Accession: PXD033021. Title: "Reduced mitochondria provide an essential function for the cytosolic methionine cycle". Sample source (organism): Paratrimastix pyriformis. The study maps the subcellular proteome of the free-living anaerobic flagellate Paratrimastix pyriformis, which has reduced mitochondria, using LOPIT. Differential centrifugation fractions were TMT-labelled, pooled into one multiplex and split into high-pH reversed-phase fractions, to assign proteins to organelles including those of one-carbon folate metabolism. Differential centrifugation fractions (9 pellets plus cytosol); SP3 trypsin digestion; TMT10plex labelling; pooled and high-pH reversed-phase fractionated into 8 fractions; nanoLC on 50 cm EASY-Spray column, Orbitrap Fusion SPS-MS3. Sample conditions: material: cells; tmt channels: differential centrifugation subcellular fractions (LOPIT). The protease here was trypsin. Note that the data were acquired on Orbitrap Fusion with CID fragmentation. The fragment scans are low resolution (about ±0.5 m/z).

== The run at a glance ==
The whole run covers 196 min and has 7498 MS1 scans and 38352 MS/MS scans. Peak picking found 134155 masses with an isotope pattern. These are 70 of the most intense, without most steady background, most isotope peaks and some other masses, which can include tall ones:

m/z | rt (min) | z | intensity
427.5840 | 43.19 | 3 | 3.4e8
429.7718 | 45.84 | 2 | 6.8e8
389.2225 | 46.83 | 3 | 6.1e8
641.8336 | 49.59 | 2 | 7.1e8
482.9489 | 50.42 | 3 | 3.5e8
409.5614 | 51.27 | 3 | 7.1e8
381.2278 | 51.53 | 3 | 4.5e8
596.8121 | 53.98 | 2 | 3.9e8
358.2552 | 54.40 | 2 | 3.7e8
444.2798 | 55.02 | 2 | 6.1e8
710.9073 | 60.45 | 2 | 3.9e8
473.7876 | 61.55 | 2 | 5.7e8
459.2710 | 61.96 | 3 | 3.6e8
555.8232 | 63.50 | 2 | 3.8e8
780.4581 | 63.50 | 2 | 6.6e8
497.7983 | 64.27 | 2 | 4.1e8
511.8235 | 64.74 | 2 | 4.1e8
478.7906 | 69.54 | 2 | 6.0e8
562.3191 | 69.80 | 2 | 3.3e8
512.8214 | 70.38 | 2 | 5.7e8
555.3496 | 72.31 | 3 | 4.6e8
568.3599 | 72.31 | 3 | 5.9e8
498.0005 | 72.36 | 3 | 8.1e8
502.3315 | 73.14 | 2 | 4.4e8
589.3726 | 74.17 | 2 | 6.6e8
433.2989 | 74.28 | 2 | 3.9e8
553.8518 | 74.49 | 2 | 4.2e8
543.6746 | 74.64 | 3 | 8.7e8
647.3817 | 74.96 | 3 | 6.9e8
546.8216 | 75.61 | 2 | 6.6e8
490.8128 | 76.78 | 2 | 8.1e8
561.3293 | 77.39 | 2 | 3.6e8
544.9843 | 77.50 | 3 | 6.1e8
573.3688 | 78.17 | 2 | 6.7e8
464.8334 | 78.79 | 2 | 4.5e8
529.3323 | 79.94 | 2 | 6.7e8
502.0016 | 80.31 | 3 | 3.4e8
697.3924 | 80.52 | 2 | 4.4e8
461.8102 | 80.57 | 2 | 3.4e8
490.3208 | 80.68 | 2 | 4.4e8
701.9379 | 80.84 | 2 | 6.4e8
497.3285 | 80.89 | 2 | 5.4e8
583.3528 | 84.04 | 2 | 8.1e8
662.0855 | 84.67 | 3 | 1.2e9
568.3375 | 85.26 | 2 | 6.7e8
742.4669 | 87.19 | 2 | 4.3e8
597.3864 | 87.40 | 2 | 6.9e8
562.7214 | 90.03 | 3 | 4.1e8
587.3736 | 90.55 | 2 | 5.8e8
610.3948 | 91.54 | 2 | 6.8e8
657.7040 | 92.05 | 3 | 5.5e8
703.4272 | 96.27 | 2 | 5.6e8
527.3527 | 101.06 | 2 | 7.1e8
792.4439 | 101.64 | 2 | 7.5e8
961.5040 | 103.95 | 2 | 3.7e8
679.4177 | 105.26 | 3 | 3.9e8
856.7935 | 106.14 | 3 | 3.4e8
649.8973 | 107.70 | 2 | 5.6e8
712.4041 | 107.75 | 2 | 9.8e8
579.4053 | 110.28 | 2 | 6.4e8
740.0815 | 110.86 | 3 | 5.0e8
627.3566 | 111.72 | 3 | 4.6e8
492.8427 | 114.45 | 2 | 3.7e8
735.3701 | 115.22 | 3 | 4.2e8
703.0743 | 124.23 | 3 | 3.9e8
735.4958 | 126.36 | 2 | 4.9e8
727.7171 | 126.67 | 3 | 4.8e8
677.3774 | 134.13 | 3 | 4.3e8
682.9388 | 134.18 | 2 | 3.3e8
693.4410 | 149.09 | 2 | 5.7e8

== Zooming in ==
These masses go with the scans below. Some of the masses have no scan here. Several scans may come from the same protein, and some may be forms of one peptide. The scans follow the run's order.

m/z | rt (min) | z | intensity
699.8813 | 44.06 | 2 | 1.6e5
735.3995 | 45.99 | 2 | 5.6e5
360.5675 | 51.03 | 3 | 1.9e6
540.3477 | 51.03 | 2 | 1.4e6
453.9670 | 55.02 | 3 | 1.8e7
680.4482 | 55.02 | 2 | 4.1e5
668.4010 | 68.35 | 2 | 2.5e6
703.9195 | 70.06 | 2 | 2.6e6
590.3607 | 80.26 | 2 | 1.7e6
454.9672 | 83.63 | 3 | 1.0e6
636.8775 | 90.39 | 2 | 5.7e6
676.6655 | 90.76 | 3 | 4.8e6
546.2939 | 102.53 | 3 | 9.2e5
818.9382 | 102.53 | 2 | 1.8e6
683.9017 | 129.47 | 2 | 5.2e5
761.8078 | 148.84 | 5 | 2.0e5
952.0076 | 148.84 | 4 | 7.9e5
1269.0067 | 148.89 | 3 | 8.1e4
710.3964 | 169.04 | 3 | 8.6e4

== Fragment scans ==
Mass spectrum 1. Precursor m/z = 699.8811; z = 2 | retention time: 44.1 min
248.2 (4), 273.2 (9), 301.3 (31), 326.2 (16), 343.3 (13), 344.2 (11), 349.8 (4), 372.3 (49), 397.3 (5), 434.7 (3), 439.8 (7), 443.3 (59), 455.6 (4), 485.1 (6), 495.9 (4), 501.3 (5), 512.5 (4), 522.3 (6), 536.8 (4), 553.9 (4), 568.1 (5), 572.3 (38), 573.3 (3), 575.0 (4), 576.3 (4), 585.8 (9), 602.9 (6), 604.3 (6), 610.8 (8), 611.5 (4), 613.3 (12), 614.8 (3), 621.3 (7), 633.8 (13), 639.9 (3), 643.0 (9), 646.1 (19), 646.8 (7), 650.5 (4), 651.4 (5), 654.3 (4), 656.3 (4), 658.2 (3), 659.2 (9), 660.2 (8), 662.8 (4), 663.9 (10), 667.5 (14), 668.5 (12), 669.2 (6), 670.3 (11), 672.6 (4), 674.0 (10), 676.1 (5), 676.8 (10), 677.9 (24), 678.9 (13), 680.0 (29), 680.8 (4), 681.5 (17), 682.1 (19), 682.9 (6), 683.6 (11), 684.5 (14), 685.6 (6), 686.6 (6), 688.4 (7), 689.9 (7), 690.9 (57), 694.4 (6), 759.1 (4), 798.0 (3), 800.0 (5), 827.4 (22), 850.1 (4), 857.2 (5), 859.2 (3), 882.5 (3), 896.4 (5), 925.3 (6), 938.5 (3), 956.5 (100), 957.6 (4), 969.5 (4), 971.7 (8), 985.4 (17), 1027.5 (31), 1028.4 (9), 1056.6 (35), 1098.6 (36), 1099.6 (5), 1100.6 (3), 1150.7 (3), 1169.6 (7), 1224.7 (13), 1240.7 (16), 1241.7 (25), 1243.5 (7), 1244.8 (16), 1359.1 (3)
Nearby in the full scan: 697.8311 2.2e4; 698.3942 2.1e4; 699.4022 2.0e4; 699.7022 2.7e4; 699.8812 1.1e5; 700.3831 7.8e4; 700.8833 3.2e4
Likeliest peptide: [+229.1629]-AAAPGTESAAPAR [99%]
Ion assignments: 273.2 a1, 301.3 b1, 326.2 y3-NH3, 343.3 y3, 372.3 b2, 397.3 y4-NH3, 443.3 b3, 522.3 b4-H2O, 572.3 y6, 573.3 y6 iso1, 690.9 prec-H2O^2, 827.4 b7, 896.4 b8-H2O, 938.5 y10-H2O, 956.5 y10, 985.4 b9, 1027.5 y11, 1028.4 y11 iso1, 1056.6 b10, 1098.6 y12, 1099.6 y12 iso1, 1224.7 b12

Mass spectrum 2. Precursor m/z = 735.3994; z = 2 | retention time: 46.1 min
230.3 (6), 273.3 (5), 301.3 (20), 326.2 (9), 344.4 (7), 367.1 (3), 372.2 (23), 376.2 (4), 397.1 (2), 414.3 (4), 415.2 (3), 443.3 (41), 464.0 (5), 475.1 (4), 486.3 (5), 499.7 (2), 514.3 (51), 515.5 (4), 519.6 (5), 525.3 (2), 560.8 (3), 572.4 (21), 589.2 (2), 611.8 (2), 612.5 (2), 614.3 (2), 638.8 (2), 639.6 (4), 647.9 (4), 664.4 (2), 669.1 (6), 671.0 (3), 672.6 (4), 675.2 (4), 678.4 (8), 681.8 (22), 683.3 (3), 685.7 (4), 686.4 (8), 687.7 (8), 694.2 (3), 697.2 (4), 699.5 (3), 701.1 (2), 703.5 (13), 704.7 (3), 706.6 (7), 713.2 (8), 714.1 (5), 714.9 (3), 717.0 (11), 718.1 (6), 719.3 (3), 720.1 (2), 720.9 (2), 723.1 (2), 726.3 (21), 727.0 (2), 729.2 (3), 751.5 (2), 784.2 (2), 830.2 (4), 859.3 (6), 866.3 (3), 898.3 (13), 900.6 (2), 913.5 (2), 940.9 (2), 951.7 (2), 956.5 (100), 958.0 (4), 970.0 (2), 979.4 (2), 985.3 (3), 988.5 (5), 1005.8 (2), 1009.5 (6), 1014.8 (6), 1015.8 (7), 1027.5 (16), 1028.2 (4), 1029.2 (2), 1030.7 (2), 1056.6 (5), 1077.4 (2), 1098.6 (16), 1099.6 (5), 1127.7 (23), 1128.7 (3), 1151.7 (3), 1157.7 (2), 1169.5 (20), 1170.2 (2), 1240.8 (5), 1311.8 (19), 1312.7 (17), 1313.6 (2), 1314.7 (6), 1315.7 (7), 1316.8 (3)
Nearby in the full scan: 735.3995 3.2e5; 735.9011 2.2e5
Against scan 1, the neutral mass is about 71.04 Da heavier. The peaks in common include scan 1's b1, b2, b3, y6, y10, y11 and y12. Shifted by that mass: scan 1's b9 to 1056.6 (b10 here), b10 to 1127.7 (b11 here), y3 to 414.3 (y4 here).
Likeliest peptide: [+229.1629]-AAAAPGTESAAPAR [99%]
Ion assignments: 273.3 a1, 301.3 b1, 326.2 y3-NH3, 372.2 b2, 414.3 y4, 443.3 b3, 486.3 a4, 514.3 b4, 515.5 b4 iso1, 572.4 y6, 726.3 prec-H2O^2, 751.5 b7-H2O, 956.5 y10, 1009.5 y11-H2O, 1027.5 y11, 1056.6 b10, 1098.6 y12, 1127.7 b11, 1128.7 b11 iso1, 1169.5 y13

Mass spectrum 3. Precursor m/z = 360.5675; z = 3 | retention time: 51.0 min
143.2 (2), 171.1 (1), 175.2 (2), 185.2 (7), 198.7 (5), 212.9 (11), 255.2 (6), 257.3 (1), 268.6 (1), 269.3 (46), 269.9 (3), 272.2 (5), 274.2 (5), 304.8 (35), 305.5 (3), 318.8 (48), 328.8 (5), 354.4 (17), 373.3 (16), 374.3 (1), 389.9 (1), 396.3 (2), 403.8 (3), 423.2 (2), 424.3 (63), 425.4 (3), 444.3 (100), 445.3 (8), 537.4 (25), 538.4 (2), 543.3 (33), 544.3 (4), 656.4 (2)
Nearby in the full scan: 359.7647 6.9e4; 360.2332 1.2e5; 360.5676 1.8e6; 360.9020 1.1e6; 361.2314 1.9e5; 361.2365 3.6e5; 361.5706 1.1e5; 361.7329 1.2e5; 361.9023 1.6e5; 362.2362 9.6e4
Likeliest peptide: [+229.1629]-GHLVAVVR [99%]
Ion assignments: 175.2 y1, 212.9 b2^2, 269.3 b3^2, 272.2 y5^2, 274.2 y2, 318.8 b4^2, 328.8 y6^2, 354.4 b5^2, 373.3 y3, 374.3 y3 iso1, 403.8 b6^2, 424.3 b2, 425.4 b2 iso1, 444.3 y4, 445.3 y4 iso1, 537.4 b3, 538.4 b3 iso1, 543.3 y5, 544.3 y5 iso1

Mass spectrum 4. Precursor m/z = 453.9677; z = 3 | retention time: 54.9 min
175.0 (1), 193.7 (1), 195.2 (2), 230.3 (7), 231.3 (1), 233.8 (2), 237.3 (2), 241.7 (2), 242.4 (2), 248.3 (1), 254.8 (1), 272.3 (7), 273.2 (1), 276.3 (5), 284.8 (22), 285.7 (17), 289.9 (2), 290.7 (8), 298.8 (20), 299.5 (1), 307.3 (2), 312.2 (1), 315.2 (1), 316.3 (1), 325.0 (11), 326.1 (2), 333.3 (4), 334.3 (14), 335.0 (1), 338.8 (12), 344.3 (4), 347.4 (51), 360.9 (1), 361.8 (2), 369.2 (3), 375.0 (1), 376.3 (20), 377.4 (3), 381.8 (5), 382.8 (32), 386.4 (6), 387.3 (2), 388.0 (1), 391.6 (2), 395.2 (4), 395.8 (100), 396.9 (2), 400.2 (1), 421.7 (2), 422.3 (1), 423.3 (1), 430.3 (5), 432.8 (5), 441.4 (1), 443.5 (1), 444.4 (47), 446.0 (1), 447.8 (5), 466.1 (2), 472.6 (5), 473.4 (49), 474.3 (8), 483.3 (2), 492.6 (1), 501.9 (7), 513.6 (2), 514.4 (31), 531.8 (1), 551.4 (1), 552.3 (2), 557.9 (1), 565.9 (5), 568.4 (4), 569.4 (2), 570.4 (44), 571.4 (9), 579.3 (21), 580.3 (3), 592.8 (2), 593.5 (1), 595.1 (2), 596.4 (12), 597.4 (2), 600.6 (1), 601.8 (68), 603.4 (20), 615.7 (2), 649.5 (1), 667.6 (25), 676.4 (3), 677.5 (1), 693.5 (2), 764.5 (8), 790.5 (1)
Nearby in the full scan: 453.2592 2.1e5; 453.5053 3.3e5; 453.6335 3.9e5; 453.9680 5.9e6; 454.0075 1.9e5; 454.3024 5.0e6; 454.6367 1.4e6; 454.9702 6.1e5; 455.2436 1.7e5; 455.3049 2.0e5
Likeliest peptide: [+229.1629]-RPLPPPPK[+229.1629] [99%]
Ion assignments: 298.8 b3^2, 334.3 y4^2, 347.4 b4^2, 376.3 y1, 377.4 y1 iso1, 382.8 y5^2, 386.4 b1, 395.8 b5^2, 444.4 b6^2, 473.4 y2, 474.3 y2 iso1, 483.3 b2, 568.4 a3, 570.4 y3, 571.4 y3 iso1, 579.3 b3-NH3, 580.3 b3-NH3 iso1, 596.4 b3, 597.4 b3 iso1, 693.5 b4, 764.5 y5

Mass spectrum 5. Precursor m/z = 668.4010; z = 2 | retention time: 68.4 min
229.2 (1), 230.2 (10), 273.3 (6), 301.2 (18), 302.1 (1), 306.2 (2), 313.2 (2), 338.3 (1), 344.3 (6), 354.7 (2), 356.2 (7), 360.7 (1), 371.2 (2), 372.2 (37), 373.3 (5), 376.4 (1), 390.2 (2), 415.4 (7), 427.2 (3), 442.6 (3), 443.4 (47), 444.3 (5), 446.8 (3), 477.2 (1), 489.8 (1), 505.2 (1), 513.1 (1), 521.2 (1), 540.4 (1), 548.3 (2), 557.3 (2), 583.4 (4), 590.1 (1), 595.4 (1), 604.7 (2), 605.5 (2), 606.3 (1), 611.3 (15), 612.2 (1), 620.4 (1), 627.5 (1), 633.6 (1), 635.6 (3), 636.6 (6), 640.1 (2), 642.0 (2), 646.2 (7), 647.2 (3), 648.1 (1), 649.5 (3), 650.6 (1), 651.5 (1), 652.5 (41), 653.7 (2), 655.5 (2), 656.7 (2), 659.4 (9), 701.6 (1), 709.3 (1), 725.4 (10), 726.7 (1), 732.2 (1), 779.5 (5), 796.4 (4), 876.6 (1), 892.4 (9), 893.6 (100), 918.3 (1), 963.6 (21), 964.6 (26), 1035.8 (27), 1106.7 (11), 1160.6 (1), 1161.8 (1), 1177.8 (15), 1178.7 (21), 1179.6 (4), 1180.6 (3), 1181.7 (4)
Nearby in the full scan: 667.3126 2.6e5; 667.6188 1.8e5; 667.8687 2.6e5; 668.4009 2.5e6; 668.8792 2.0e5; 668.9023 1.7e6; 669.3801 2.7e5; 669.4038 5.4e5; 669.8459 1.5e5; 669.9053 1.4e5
Likeliest peptide: [+229.1629]-AAAPAPALAPTR [99%]
Ion assignments: 273.3 a1, 301.2 b1, 344.3 a2, 356.2 y3-NH3, 372.2 b2, 415.4 a3, 427.2 y4-NH3, 443.4 b3, 444.3 y4, 557.3 y5, 583.4 a5, 611.3 b5, 612.2 b5 iso1, 659.4 prec-H2O^2, 725.4 y7, 796.4 y8, 892.4 b8, 893.6 y9, 963.6 b9, 964.6 y10, 1035.8 y11

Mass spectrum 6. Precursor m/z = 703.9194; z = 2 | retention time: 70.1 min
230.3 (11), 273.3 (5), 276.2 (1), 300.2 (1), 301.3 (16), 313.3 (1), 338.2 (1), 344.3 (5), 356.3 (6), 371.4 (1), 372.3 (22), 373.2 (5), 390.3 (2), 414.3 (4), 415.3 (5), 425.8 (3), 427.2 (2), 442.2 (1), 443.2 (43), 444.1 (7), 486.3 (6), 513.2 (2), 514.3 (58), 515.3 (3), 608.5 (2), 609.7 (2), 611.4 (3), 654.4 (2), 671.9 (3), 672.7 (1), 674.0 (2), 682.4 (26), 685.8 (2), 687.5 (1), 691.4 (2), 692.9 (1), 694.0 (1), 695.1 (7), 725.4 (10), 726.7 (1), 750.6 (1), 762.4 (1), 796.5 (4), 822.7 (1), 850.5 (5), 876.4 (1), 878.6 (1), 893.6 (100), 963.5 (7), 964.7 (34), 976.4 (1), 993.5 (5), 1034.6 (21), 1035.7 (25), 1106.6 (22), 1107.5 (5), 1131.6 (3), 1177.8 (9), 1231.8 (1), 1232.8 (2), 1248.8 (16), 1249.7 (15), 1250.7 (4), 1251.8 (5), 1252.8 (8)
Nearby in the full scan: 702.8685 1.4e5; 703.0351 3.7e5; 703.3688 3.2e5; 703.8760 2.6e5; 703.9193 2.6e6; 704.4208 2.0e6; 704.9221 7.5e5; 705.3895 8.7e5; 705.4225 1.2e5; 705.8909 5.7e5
Relative to scan 5, the neutral mass is about 71.04 Da heavier. The peaks in common include that scan's b1, b2, b3, y7, y8, y9, y10 and y11. Moved by the same mass: scan 5's b5 to 682.4 (b6 here), b8 to 963.5 (b9 here), b9 to 1034.6 (b10 here).
Likeliest peptide: [+229.1629]-AAAAPAPALAPTR [99%]
Ion assignments: 273.3 a1, 276.2 y2, 301.3 b1, 344.3 a2, 356.3 y3-NH3, 372.3 b2, 373.2 y3, 415.3 a3, 427.2 y4-NH3, 443.2 b3, 486.3 a4, 514.3 b4, 515.3 b4 iso1, 682.4 b6, 695.1 prec-H2O^2, 725.4 y7, 796.5 y8, 850.5 b8, 893.6 y9, 963.5 b9, 964.7 y10, 1034.6 b10, 1035.7 y11, 1106.6 y12, 1107.5 y12 iso1, 1131.6 b11, 1232.8 b12

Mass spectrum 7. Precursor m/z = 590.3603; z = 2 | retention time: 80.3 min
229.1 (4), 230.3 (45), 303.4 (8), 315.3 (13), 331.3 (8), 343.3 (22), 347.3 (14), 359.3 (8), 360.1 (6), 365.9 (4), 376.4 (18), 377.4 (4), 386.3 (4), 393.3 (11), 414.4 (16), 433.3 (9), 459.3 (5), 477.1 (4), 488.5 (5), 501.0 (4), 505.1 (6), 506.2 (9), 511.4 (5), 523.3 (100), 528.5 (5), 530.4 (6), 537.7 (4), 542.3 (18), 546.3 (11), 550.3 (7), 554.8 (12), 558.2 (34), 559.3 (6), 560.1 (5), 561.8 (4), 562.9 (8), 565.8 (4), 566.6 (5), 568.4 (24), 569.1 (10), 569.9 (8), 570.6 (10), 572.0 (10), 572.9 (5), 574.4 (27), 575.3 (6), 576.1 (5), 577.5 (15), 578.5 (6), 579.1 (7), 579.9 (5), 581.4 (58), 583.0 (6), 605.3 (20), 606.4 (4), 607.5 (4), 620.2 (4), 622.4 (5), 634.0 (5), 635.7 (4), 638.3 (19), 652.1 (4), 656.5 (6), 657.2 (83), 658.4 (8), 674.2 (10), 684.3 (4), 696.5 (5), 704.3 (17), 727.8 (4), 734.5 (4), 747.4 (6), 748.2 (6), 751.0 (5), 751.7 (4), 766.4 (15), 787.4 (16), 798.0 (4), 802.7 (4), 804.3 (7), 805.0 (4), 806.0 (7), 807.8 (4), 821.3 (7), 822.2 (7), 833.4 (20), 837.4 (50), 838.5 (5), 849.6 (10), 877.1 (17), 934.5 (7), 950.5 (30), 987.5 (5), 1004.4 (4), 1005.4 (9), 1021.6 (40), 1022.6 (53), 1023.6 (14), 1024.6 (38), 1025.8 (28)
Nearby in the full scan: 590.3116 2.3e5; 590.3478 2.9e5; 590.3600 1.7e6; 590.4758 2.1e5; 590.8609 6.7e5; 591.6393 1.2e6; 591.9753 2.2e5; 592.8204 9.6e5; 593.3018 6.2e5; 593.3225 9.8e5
Likeliest peptide: [+229.1629]-LAAGDFK[+229.1629] [50%]
Ion assignments: 315.3 a1, 343.3 b1, 359.3 y1-NH3, 386.3 a2, 414.4 b2, 506.2 y2-NH3, 523.3 y2, 542.3 b4, 581.4 prec-H2O^2, 638.3 y3, 657.2 b5, 658.4 b5 iso1, 766.4 y5, 804.3 b6, 837.4 y6, 838.5 y6 iso1

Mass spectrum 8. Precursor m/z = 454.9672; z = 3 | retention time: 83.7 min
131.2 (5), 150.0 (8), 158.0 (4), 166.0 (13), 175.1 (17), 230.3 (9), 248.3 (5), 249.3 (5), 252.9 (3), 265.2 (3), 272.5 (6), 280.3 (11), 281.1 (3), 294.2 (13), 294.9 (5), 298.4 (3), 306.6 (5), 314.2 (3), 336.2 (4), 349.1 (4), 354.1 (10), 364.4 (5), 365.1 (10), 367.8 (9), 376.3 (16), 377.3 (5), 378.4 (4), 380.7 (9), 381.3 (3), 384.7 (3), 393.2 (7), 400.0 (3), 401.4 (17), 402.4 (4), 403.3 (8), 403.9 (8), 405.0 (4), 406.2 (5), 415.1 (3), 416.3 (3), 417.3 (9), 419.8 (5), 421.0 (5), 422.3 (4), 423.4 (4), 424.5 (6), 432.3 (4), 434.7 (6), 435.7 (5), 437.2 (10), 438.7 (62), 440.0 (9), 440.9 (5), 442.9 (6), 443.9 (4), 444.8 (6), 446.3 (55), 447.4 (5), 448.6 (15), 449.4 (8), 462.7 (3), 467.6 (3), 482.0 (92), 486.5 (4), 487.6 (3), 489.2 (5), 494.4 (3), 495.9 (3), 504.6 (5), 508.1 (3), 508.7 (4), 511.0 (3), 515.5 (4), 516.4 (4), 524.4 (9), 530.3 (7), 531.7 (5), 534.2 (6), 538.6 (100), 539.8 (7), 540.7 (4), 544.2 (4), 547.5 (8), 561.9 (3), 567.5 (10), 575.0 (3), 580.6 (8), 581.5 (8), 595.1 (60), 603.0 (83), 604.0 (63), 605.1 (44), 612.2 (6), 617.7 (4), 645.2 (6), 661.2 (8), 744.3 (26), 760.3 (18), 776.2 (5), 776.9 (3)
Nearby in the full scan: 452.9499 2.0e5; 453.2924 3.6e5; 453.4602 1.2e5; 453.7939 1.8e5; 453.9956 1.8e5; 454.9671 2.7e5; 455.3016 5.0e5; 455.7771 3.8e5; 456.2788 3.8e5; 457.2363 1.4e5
Likeliest peptide: [+229.1629]-K[+229.1629]FVEIIR [95%]
Ion assignments: 175.1 y1, 294.2 b1^2, 367.8 b2^2, 401.4 y3, 402.4 y3 iso1, 417.3 b3^2, 482.0 b4^2, 530.3 y4, 538.6 b5^2, 595.1 b6^2

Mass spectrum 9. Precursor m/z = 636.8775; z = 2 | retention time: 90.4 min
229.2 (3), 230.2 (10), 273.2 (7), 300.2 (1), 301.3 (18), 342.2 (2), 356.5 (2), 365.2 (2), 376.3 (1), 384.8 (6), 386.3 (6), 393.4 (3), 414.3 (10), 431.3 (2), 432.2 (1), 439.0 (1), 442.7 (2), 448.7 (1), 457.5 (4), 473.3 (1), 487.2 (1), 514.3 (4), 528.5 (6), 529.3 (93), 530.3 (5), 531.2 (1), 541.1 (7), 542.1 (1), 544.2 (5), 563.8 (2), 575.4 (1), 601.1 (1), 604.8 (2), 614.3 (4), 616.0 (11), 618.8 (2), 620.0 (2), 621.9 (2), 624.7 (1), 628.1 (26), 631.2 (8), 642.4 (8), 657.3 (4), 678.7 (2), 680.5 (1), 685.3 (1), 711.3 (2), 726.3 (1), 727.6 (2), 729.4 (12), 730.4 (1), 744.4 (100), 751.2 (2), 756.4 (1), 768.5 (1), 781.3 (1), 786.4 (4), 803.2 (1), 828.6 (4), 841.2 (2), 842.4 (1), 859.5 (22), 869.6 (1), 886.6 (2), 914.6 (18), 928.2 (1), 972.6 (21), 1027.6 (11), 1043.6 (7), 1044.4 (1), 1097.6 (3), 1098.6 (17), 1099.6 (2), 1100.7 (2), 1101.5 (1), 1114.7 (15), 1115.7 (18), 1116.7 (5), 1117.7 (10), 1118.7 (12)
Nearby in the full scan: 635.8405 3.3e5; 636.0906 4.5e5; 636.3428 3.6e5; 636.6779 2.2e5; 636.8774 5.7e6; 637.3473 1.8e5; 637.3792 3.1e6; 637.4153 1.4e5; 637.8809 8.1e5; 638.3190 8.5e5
Likeliest peptide: [+229.1629]-AIDLSGQLAR [99%]
Ion assignments: 229.2 y2-NH3, 273.2 a1, 301.3 b1, 386.3 a2, 414.3 b2, 529.3 b3, 530.3 b3 iso1, 544.2 y5, 628.1 prec-H2O^2, 631.2 y6, 642.4 b4, 729.4 b5, 730.4 b5 iso1, 744.4 y7, 786.4 b6, 859.5 y8, 914.6 b7, 972.6 y9, 1027.6 b8, 1098.6 b9, 1099.6 b9 iso1

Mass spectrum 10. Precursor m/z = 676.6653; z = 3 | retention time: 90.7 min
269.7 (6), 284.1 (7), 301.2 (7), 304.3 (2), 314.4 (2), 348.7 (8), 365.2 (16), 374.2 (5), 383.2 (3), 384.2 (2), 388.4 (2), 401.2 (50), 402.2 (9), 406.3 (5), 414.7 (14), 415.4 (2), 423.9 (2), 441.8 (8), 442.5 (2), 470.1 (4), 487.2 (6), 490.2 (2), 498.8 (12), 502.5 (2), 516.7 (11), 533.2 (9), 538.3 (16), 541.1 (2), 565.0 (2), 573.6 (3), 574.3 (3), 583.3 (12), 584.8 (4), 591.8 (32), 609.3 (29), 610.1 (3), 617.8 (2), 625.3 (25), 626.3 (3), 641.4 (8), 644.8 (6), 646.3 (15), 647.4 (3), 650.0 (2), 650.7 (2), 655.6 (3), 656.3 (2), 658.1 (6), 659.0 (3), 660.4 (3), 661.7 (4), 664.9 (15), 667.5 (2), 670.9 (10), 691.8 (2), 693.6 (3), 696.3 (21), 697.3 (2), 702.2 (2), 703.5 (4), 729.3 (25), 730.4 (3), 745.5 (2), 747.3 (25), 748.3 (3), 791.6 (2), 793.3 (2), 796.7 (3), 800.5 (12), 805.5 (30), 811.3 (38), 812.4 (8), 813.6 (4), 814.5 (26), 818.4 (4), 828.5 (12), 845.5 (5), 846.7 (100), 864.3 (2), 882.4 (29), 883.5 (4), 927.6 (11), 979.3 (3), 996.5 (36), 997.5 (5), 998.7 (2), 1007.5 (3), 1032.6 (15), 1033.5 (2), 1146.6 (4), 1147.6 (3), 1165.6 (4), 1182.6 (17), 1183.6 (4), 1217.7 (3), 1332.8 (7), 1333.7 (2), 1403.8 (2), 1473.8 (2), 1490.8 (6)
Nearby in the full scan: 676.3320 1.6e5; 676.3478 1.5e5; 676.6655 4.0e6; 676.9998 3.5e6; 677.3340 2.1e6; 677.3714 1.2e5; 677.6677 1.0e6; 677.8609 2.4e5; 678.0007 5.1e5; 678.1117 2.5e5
Likeliest peptide: [+229.1629]-GDMITVWNADASHPER [99%]
Ion assignments: 269.7 y4^2, 348.7 y6^2, 383.2 y3-H2O, 401.2 y3, 406.3 y7^2, 441.8 y8^2, 498.8 y9^2, 516.7 b7^2, 533.2 b3, 538.3 y4, 583.3 y10-NH3^2 or y10-H2O^2, 591.8 y10^2, 609.3 b9^2, 625.3 y5, 626.3 y5 iso1, 641.4 y11^2, 646.3 b4, 647.4 b4 iso1, 670.9 prec-H2O^3, 696.3 y6, 697.3 y6 iso1, 729.3 b5-H2O, 730.4 b5-H2O iso1, 747.3 b5, 805.5 b13-H2O^2 or y14-NH3^2, 811.3 y7, 812.4 y7 iso1, 814.5 b13^2, 818.4 a6, 828.5 b6-H2O, 882.4 y8, 883.5 y8 iso1, 927.6 b15^2, 996.5 y9, 997.5 y9 iso1, 1032.6 b7, 1033.5 b7 iso1, 1146.6 b8, 1147.6 b8 iso1, 1182.6 y10, 1183.6 y10 iso1, 1217.7 b9, 1332.8 b10, 1333.7 b10 iso1, 1490.8 b12

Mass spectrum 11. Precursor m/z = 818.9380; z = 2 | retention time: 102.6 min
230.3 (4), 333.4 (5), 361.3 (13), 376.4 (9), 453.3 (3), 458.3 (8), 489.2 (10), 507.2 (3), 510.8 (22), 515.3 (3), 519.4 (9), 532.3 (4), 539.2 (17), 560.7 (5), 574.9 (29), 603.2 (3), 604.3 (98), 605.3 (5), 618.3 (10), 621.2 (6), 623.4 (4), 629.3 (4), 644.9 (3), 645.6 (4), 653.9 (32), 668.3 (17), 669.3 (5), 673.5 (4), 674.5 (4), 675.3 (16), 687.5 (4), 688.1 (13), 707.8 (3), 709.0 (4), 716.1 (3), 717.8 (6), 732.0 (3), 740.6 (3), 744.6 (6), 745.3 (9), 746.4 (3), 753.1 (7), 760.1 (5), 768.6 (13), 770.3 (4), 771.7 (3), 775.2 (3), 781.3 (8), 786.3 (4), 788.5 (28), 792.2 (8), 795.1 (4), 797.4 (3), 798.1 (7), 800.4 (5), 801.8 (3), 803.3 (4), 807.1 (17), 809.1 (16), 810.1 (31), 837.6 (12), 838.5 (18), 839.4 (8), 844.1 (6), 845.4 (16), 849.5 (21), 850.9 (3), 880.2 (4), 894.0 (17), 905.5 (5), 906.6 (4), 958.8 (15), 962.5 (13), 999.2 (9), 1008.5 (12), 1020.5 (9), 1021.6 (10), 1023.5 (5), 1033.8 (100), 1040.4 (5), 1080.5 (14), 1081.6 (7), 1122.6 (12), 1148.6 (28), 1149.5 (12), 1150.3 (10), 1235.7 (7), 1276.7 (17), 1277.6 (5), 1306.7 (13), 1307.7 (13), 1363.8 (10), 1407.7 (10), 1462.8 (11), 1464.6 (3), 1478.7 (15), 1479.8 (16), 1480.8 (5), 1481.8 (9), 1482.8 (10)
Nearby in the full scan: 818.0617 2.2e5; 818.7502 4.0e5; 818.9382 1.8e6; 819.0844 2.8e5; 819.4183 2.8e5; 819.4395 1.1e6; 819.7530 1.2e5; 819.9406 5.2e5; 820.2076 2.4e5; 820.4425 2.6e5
Likeliest peptide: [+229.1629]-MQDALGYNLQVR [99%]
Ion assignments: 361.3 b1, 489.2 b2, 515.3 y4, 574.9 y10^2, 604.3 b3, 605.3 b3 iso1, 629.3 y5, 675.3 b4, 770.3 b5-H2O, 788.5 b5, 810.1 prec-H2O^2, 845.4 b6, 849.5 y7, 962.5 y8, 1008.5 b7, 1033.8 y9, 1122.6 b8, 1148.6 y10, 1149.5 y10 iso1, 1235.7 b9, 1276.7 y11, 1277.6 y11 iso1, 1363.8 b10, 1462.8 b11

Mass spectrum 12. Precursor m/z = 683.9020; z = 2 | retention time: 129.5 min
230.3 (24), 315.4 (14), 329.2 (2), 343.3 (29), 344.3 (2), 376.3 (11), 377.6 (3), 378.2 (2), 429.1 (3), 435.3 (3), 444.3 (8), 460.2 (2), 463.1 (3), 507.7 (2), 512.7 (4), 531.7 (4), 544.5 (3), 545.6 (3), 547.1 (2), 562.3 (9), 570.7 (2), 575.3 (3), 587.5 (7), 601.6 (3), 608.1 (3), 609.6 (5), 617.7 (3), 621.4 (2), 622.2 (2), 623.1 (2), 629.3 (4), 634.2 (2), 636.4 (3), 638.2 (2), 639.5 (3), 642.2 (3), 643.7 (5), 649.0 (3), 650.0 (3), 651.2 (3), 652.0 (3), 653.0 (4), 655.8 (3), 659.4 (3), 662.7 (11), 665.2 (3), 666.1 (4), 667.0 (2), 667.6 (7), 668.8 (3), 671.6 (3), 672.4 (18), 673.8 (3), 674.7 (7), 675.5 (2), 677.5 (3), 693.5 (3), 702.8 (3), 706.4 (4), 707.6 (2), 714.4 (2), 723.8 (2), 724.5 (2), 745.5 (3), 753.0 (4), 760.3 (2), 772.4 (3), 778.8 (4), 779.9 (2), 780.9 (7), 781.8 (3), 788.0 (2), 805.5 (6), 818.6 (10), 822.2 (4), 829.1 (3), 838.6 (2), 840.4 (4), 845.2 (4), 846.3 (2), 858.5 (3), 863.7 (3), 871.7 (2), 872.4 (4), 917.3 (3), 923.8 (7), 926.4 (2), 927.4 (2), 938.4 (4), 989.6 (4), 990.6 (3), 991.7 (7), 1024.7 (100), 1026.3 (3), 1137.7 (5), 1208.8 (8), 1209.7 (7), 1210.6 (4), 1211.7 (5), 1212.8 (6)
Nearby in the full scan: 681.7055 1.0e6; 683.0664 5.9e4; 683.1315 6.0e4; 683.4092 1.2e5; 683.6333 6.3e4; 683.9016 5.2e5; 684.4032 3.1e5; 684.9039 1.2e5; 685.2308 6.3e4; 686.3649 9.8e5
Likeliest peptide: [+229.1629]-LPSFMWK[+229.1629] [95%]
Ion assignments: 315.4 a1, 343.3 b1, 376.3 y1, 562.3 y2, 693.5 y3, 805.5 b5, 991.7 b6, 1024.7 y6

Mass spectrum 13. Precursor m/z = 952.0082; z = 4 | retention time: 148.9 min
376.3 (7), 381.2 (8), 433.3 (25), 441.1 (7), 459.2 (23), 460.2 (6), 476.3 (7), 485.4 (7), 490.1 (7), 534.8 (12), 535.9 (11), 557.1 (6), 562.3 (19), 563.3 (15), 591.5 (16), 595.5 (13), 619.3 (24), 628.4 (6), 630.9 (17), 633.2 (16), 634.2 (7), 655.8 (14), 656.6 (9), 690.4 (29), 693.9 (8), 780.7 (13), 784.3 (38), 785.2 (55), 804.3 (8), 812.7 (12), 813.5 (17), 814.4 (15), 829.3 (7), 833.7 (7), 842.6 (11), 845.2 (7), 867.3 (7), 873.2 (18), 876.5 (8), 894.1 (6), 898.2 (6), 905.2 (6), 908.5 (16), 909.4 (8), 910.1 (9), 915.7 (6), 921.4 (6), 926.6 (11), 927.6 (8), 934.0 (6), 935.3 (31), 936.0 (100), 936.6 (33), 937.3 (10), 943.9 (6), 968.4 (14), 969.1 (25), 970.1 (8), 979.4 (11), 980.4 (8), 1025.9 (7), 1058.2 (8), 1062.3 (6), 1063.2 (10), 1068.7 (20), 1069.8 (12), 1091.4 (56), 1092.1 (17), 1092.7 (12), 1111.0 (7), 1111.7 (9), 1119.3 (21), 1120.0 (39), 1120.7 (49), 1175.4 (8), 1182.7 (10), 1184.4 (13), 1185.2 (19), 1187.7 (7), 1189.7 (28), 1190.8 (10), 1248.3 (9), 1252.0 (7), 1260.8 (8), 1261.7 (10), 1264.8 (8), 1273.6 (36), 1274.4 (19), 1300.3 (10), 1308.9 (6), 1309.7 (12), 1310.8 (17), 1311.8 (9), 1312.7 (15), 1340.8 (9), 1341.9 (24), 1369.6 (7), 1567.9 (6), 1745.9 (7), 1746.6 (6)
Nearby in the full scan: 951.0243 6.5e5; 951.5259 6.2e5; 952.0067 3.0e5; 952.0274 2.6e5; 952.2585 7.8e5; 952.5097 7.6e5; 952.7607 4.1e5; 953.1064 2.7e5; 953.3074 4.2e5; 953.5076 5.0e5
Likeliest peptide: [+229.1629]-ASAPPGSTAVLEQEGPDVGEGGPLVAPIAGAFAEGK[+229.1629] [99%]
Ion assignments: 376.3 y1, 433.3 y2, 459.2 b3, 460.2 b3 iso1, 562.3 y3, 595.5 y10^2, 630.9 y11^2, 633.2 y4, 634.2 y4 iso1, 780.7 y5, 784.3 b14^2, 842.6 y16^2, 908.5 y7, 909.4 y7 iso1, 926.6 y18-H2O^2, 936.0 y18^2, 968.4 b18^2, 979.4 y8, 980.4 y8 iso1, 1068.7 b10, 1069.8 b10 iso1, 1091.4 y21^2, 1092.7 y9, 1120.0 y22^2, 1184.4 y23^2, 1189.7 y10, 1190.8 y10 iso1, 1248.3 y24^2, 1260.8 y11, 1273.6 b25^2, 1308.9 b26^2, 1310.8 b12, 1311.8 b12 iso1, 1312.7 y25^2

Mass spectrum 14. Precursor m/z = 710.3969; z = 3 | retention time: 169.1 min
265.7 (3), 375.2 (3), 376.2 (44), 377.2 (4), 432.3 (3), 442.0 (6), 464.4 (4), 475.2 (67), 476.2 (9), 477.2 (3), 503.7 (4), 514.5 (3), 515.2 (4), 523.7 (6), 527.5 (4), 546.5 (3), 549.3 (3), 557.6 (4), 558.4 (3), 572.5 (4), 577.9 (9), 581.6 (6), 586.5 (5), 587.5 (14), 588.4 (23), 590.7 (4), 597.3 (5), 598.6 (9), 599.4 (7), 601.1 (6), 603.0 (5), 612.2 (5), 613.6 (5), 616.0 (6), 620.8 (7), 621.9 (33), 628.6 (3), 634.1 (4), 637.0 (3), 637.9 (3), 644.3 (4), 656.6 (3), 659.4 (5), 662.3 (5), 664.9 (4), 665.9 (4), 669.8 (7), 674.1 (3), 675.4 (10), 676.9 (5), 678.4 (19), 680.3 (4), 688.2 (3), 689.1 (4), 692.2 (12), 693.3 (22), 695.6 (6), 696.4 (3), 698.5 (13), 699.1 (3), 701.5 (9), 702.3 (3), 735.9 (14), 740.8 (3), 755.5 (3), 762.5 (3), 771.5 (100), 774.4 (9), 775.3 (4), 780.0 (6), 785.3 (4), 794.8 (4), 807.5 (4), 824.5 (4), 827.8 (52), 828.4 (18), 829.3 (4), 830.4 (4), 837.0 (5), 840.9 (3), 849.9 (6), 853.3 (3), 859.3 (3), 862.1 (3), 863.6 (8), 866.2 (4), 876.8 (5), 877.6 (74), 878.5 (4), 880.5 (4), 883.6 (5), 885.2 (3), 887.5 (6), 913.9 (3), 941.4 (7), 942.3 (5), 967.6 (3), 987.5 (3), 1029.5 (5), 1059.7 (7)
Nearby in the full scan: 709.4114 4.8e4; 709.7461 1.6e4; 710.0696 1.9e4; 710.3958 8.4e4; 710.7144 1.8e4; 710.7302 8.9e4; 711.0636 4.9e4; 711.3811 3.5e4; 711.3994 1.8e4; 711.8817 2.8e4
Likeliest peptide: [+229.1629]-M[+15.9949]NDIFYNVIDALVK[+229.1629] [99%]
Ion assignments: 376.2 y1, 475.2 y2, 476.2 y2 iso1, 588.4 y3, 621.9 b8^2, 659.4 y4, 678.4 b9^2, 735.9 b10^2, 771.5 b11^2, 774.4 y5, 775.3 y5 iso1, 827.8 b12^2, 877.6 b13^2, 887.5 y6, 1029.5 b6

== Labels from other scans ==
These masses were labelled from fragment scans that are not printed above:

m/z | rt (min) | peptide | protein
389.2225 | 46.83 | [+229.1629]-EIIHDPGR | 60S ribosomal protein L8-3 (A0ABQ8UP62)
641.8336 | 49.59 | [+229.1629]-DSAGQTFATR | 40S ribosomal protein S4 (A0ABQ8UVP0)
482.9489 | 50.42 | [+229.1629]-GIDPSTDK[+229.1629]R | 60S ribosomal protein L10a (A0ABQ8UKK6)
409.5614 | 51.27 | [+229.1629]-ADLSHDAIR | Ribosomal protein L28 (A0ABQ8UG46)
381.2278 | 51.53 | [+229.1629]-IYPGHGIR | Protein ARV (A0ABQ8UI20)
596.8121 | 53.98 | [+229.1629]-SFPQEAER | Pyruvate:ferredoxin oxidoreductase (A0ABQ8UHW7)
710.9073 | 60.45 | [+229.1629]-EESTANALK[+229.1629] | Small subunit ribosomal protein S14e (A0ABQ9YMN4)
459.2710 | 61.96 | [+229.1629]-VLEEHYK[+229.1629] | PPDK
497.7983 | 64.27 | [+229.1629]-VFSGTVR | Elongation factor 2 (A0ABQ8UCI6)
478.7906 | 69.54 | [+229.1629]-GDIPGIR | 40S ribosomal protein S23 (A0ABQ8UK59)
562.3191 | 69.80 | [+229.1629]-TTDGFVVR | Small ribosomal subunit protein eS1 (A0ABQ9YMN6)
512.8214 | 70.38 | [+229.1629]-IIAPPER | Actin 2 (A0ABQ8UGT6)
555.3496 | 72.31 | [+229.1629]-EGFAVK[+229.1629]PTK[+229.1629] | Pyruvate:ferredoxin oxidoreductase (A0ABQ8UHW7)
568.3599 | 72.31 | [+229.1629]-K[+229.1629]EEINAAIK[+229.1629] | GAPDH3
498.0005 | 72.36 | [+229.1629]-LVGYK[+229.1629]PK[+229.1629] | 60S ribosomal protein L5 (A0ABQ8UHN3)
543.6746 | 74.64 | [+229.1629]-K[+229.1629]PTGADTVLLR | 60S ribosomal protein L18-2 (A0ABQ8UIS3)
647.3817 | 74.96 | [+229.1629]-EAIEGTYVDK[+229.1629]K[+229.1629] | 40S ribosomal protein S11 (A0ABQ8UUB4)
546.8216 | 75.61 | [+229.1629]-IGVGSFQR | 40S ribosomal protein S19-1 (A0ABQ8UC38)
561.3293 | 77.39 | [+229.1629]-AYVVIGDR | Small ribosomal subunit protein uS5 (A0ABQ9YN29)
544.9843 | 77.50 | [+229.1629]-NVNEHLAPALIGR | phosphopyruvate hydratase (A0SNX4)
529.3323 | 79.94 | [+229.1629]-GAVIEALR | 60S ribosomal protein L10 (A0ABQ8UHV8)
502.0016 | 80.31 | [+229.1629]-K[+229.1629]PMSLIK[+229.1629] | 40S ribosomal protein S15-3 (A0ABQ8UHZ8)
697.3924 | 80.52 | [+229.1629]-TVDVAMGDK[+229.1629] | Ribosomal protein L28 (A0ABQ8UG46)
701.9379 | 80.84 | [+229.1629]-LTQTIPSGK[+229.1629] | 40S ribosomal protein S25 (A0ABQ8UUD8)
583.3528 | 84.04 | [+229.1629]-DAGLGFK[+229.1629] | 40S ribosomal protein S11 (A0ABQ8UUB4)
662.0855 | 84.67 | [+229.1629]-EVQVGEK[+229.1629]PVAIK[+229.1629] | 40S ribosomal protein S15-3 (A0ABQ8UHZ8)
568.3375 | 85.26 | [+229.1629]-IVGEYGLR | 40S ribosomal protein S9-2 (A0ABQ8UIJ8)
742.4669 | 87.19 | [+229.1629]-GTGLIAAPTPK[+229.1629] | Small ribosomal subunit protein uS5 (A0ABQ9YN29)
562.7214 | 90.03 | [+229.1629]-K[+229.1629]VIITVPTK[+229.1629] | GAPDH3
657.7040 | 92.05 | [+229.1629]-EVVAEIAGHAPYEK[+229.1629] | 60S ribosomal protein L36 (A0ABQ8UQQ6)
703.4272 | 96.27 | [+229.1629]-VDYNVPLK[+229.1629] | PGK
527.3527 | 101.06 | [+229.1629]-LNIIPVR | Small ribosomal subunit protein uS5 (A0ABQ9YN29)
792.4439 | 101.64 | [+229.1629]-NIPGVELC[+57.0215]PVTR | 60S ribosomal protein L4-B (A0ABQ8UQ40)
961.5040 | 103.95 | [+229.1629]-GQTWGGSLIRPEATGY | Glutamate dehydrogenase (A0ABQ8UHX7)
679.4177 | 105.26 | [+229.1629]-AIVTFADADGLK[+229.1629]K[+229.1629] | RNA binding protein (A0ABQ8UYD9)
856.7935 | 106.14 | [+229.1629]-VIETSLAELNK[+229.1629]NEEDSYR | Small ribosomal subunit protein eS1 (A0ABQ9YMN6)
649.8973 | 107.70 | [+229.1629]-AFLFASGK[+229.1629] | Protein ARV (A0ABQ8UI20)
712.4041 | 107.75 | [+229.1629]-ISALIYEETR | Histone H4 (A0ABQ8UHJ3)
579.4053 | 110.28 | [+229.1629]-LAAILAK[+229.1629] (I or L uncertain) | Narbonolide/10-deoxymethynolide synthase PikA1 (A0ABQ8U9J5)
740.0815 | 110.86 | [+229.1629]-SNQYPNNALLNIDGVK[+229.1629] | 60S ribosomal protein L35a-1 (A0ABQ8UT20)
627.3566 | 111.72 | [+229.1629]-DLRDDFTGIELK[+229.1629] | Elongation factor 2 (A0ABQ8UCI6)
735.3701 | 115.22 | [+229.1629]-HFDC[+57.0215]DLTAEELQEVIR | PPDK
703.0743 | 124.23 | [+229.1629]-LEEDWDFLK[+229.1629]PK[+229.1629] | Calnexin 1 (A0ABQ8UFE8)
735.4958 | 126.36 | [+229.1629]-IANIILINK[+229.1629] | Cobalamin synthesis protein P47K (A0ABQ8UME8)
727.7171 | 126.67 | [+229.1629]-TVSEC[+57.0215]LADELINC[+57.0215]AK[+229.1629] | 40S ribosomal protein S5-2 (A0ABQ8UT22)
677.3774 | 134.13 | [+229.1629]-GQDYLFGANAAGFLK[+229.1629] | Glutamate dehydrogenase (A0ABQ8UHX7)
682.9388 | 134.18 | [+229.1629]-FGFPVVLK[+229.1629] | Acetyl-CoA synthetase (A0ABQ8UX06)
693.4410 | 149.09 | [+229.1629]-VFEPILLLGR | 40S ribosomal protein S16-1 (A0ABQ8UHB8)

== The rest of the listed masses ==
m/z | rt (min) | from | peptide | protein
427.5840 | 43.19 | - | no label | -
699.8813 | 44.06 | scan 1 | [+229.1629]-AAAPGTESAAPAR | Translation initiation factor 4E (A0ABQ8UZE5)
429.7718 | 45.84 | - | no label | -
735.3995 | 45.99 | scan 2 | [+229.1629]-AAAAPGTESAAPAR | Translation initiation factor 4E (A0ABQ8UZE5)
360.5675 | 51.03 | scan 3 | [+229.1629]-GHLVAVVR | CYRIA/CYRIB Rac1 binding domain-containing protein (A0ABQ8UC67)
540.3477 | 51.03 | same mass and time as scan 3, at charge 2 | [+229.1629]-GHLVAVVR | CYRIA/CYRIB Rac1 binding domain-containing protein (A0ABQ8UC67)
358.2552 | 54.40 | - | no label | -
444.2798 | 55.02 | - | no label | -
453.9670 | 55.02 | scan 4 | [+229.1629]-RPLPPPPK[+229.1629] | Translation initiation factor 4E (A0ABQ8UZE5)
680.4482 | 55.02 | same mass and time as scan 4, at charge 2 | [+229.1629]-RPLPPPPK[+229.1629] | Translation initiation factor 4E (A0ABQ8UZE5)
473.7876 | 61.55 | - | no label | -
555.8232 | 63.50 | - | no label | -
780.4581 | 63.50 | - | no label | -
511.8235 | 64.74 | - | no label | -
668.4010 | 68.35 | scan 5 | [+229.1629]-AAAPAPALAPTR | Translation initiation factor 4E (A0ABQ8UZE5)
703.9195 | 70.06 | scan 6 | [+229.1629]-AAAAPAPALAPTR | Translation initiation factor 4E (A0ABQ8UZE5)
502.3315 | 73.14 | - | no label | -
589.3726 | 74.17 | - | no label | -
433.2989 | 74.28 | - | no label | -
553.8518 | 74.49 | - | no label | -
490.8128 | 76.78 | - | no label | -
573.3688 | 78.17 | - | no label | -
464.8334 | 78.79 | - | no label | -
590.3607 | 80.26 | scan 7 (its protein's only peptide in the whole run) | [+229.1629]-LAAGDFK[+229.1629] (uncertain) | Uncharacterized protein (A0ABQ8ULE0), if the peptide is right (rests on one peptide)
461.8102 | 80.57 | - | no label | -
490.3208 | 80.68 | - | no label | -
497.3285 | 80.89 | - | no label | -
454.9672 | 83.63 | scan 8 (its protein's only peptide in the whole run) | [+229.1629]-K[+229.1629]FVEIIR | Ubiquitin-like domain-containing protein (A0ABQ8U7K2) (rests on one peptide)
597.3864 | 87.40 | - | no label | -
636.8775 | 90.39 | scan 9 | [+229.1629]-AIDLSGQLAR | CYRIA/CYRIB Rac1 binding domain-containing protein (A0ABQ8UC67)
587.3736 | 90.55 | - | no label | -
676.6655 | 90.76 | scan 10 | [+229.1629]-GDMITVWNADASHPER | Translation initiation factor 4E (A0ABQ8UZE5)
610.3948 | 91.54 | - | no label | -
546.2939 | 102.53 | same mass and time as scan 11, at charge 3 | [+229.1629]-MQDALGYNLQVR | CYRIA/CYRIB Rac1 binding domain-containing protein (A0ABQ8UC67)
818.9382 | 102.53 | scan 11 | [+229.1629]-MQDALGYNLQVR | CYRIA/CYRIB Rac1 binding domain-containing protein (A0ABQ8UC67)
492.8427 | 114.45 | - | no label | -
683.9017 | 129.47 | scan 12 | [+229.1629]-LPSFMWK[+229.1629] | CYRIA/CYRIB Rac1 binding domain-containing protein (A0ABQ8UC67)
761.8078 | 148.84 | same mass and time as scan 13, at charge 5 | [+229.1629]-ASAPPGSTAVLEQEGPDVGEGGPLVAPIAGAFAEGK[+229.1629] | CYRIA/CYRIB Rac1 binding domain-containing protein (A0ABQ8UC67)
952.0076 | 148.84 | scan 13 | [+229.1629]-ASAPPGSTAVLEQEGPDVGEGGPLVAPIAGAFAEGK[+229.1629] | CYRIA/CYRIB Rac1 binding domain-containing protein (A0ABQ8UC67)
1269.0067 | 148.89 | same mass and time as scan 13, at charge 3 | [+229.1629]-ASAPPGSTAVLEQEGPDVGEGGPLVAPIAGAFAEGK[+229.1629] | CYRIA/CYRIB Rac1 binding domain-containing protein (A0ABQ8UC67)
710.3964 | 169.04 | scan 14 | [+229.1629]-M[+15.9949]NDIFYNVIDALVK[+229.1629] | CYRIA/CYRIB Rac1 binding domain-containing protein (A0ABQ8UC67)

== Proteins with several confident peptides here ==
- Scans 1, 2, 4, 5, 6 and 10: 6 peptides of Translation initiation factor 4E (PAPYR_155, A0ABQ8UZE5). These scans cover residues 168-183, 668-681, 801-813 and 819-826 of its 875 residues.
- Scans 3, 9, 11, 12, 13 and 14: 6 peptides of CYRIA/CYRIB Rac1 binding domain-containing protein (PAPYR_10891, A0ABQ8UC67). These scans cover residues 37-48, 123-136, 895-904, 1083-1090, 1122-1128 and 1361-1396 of its 1400 residues.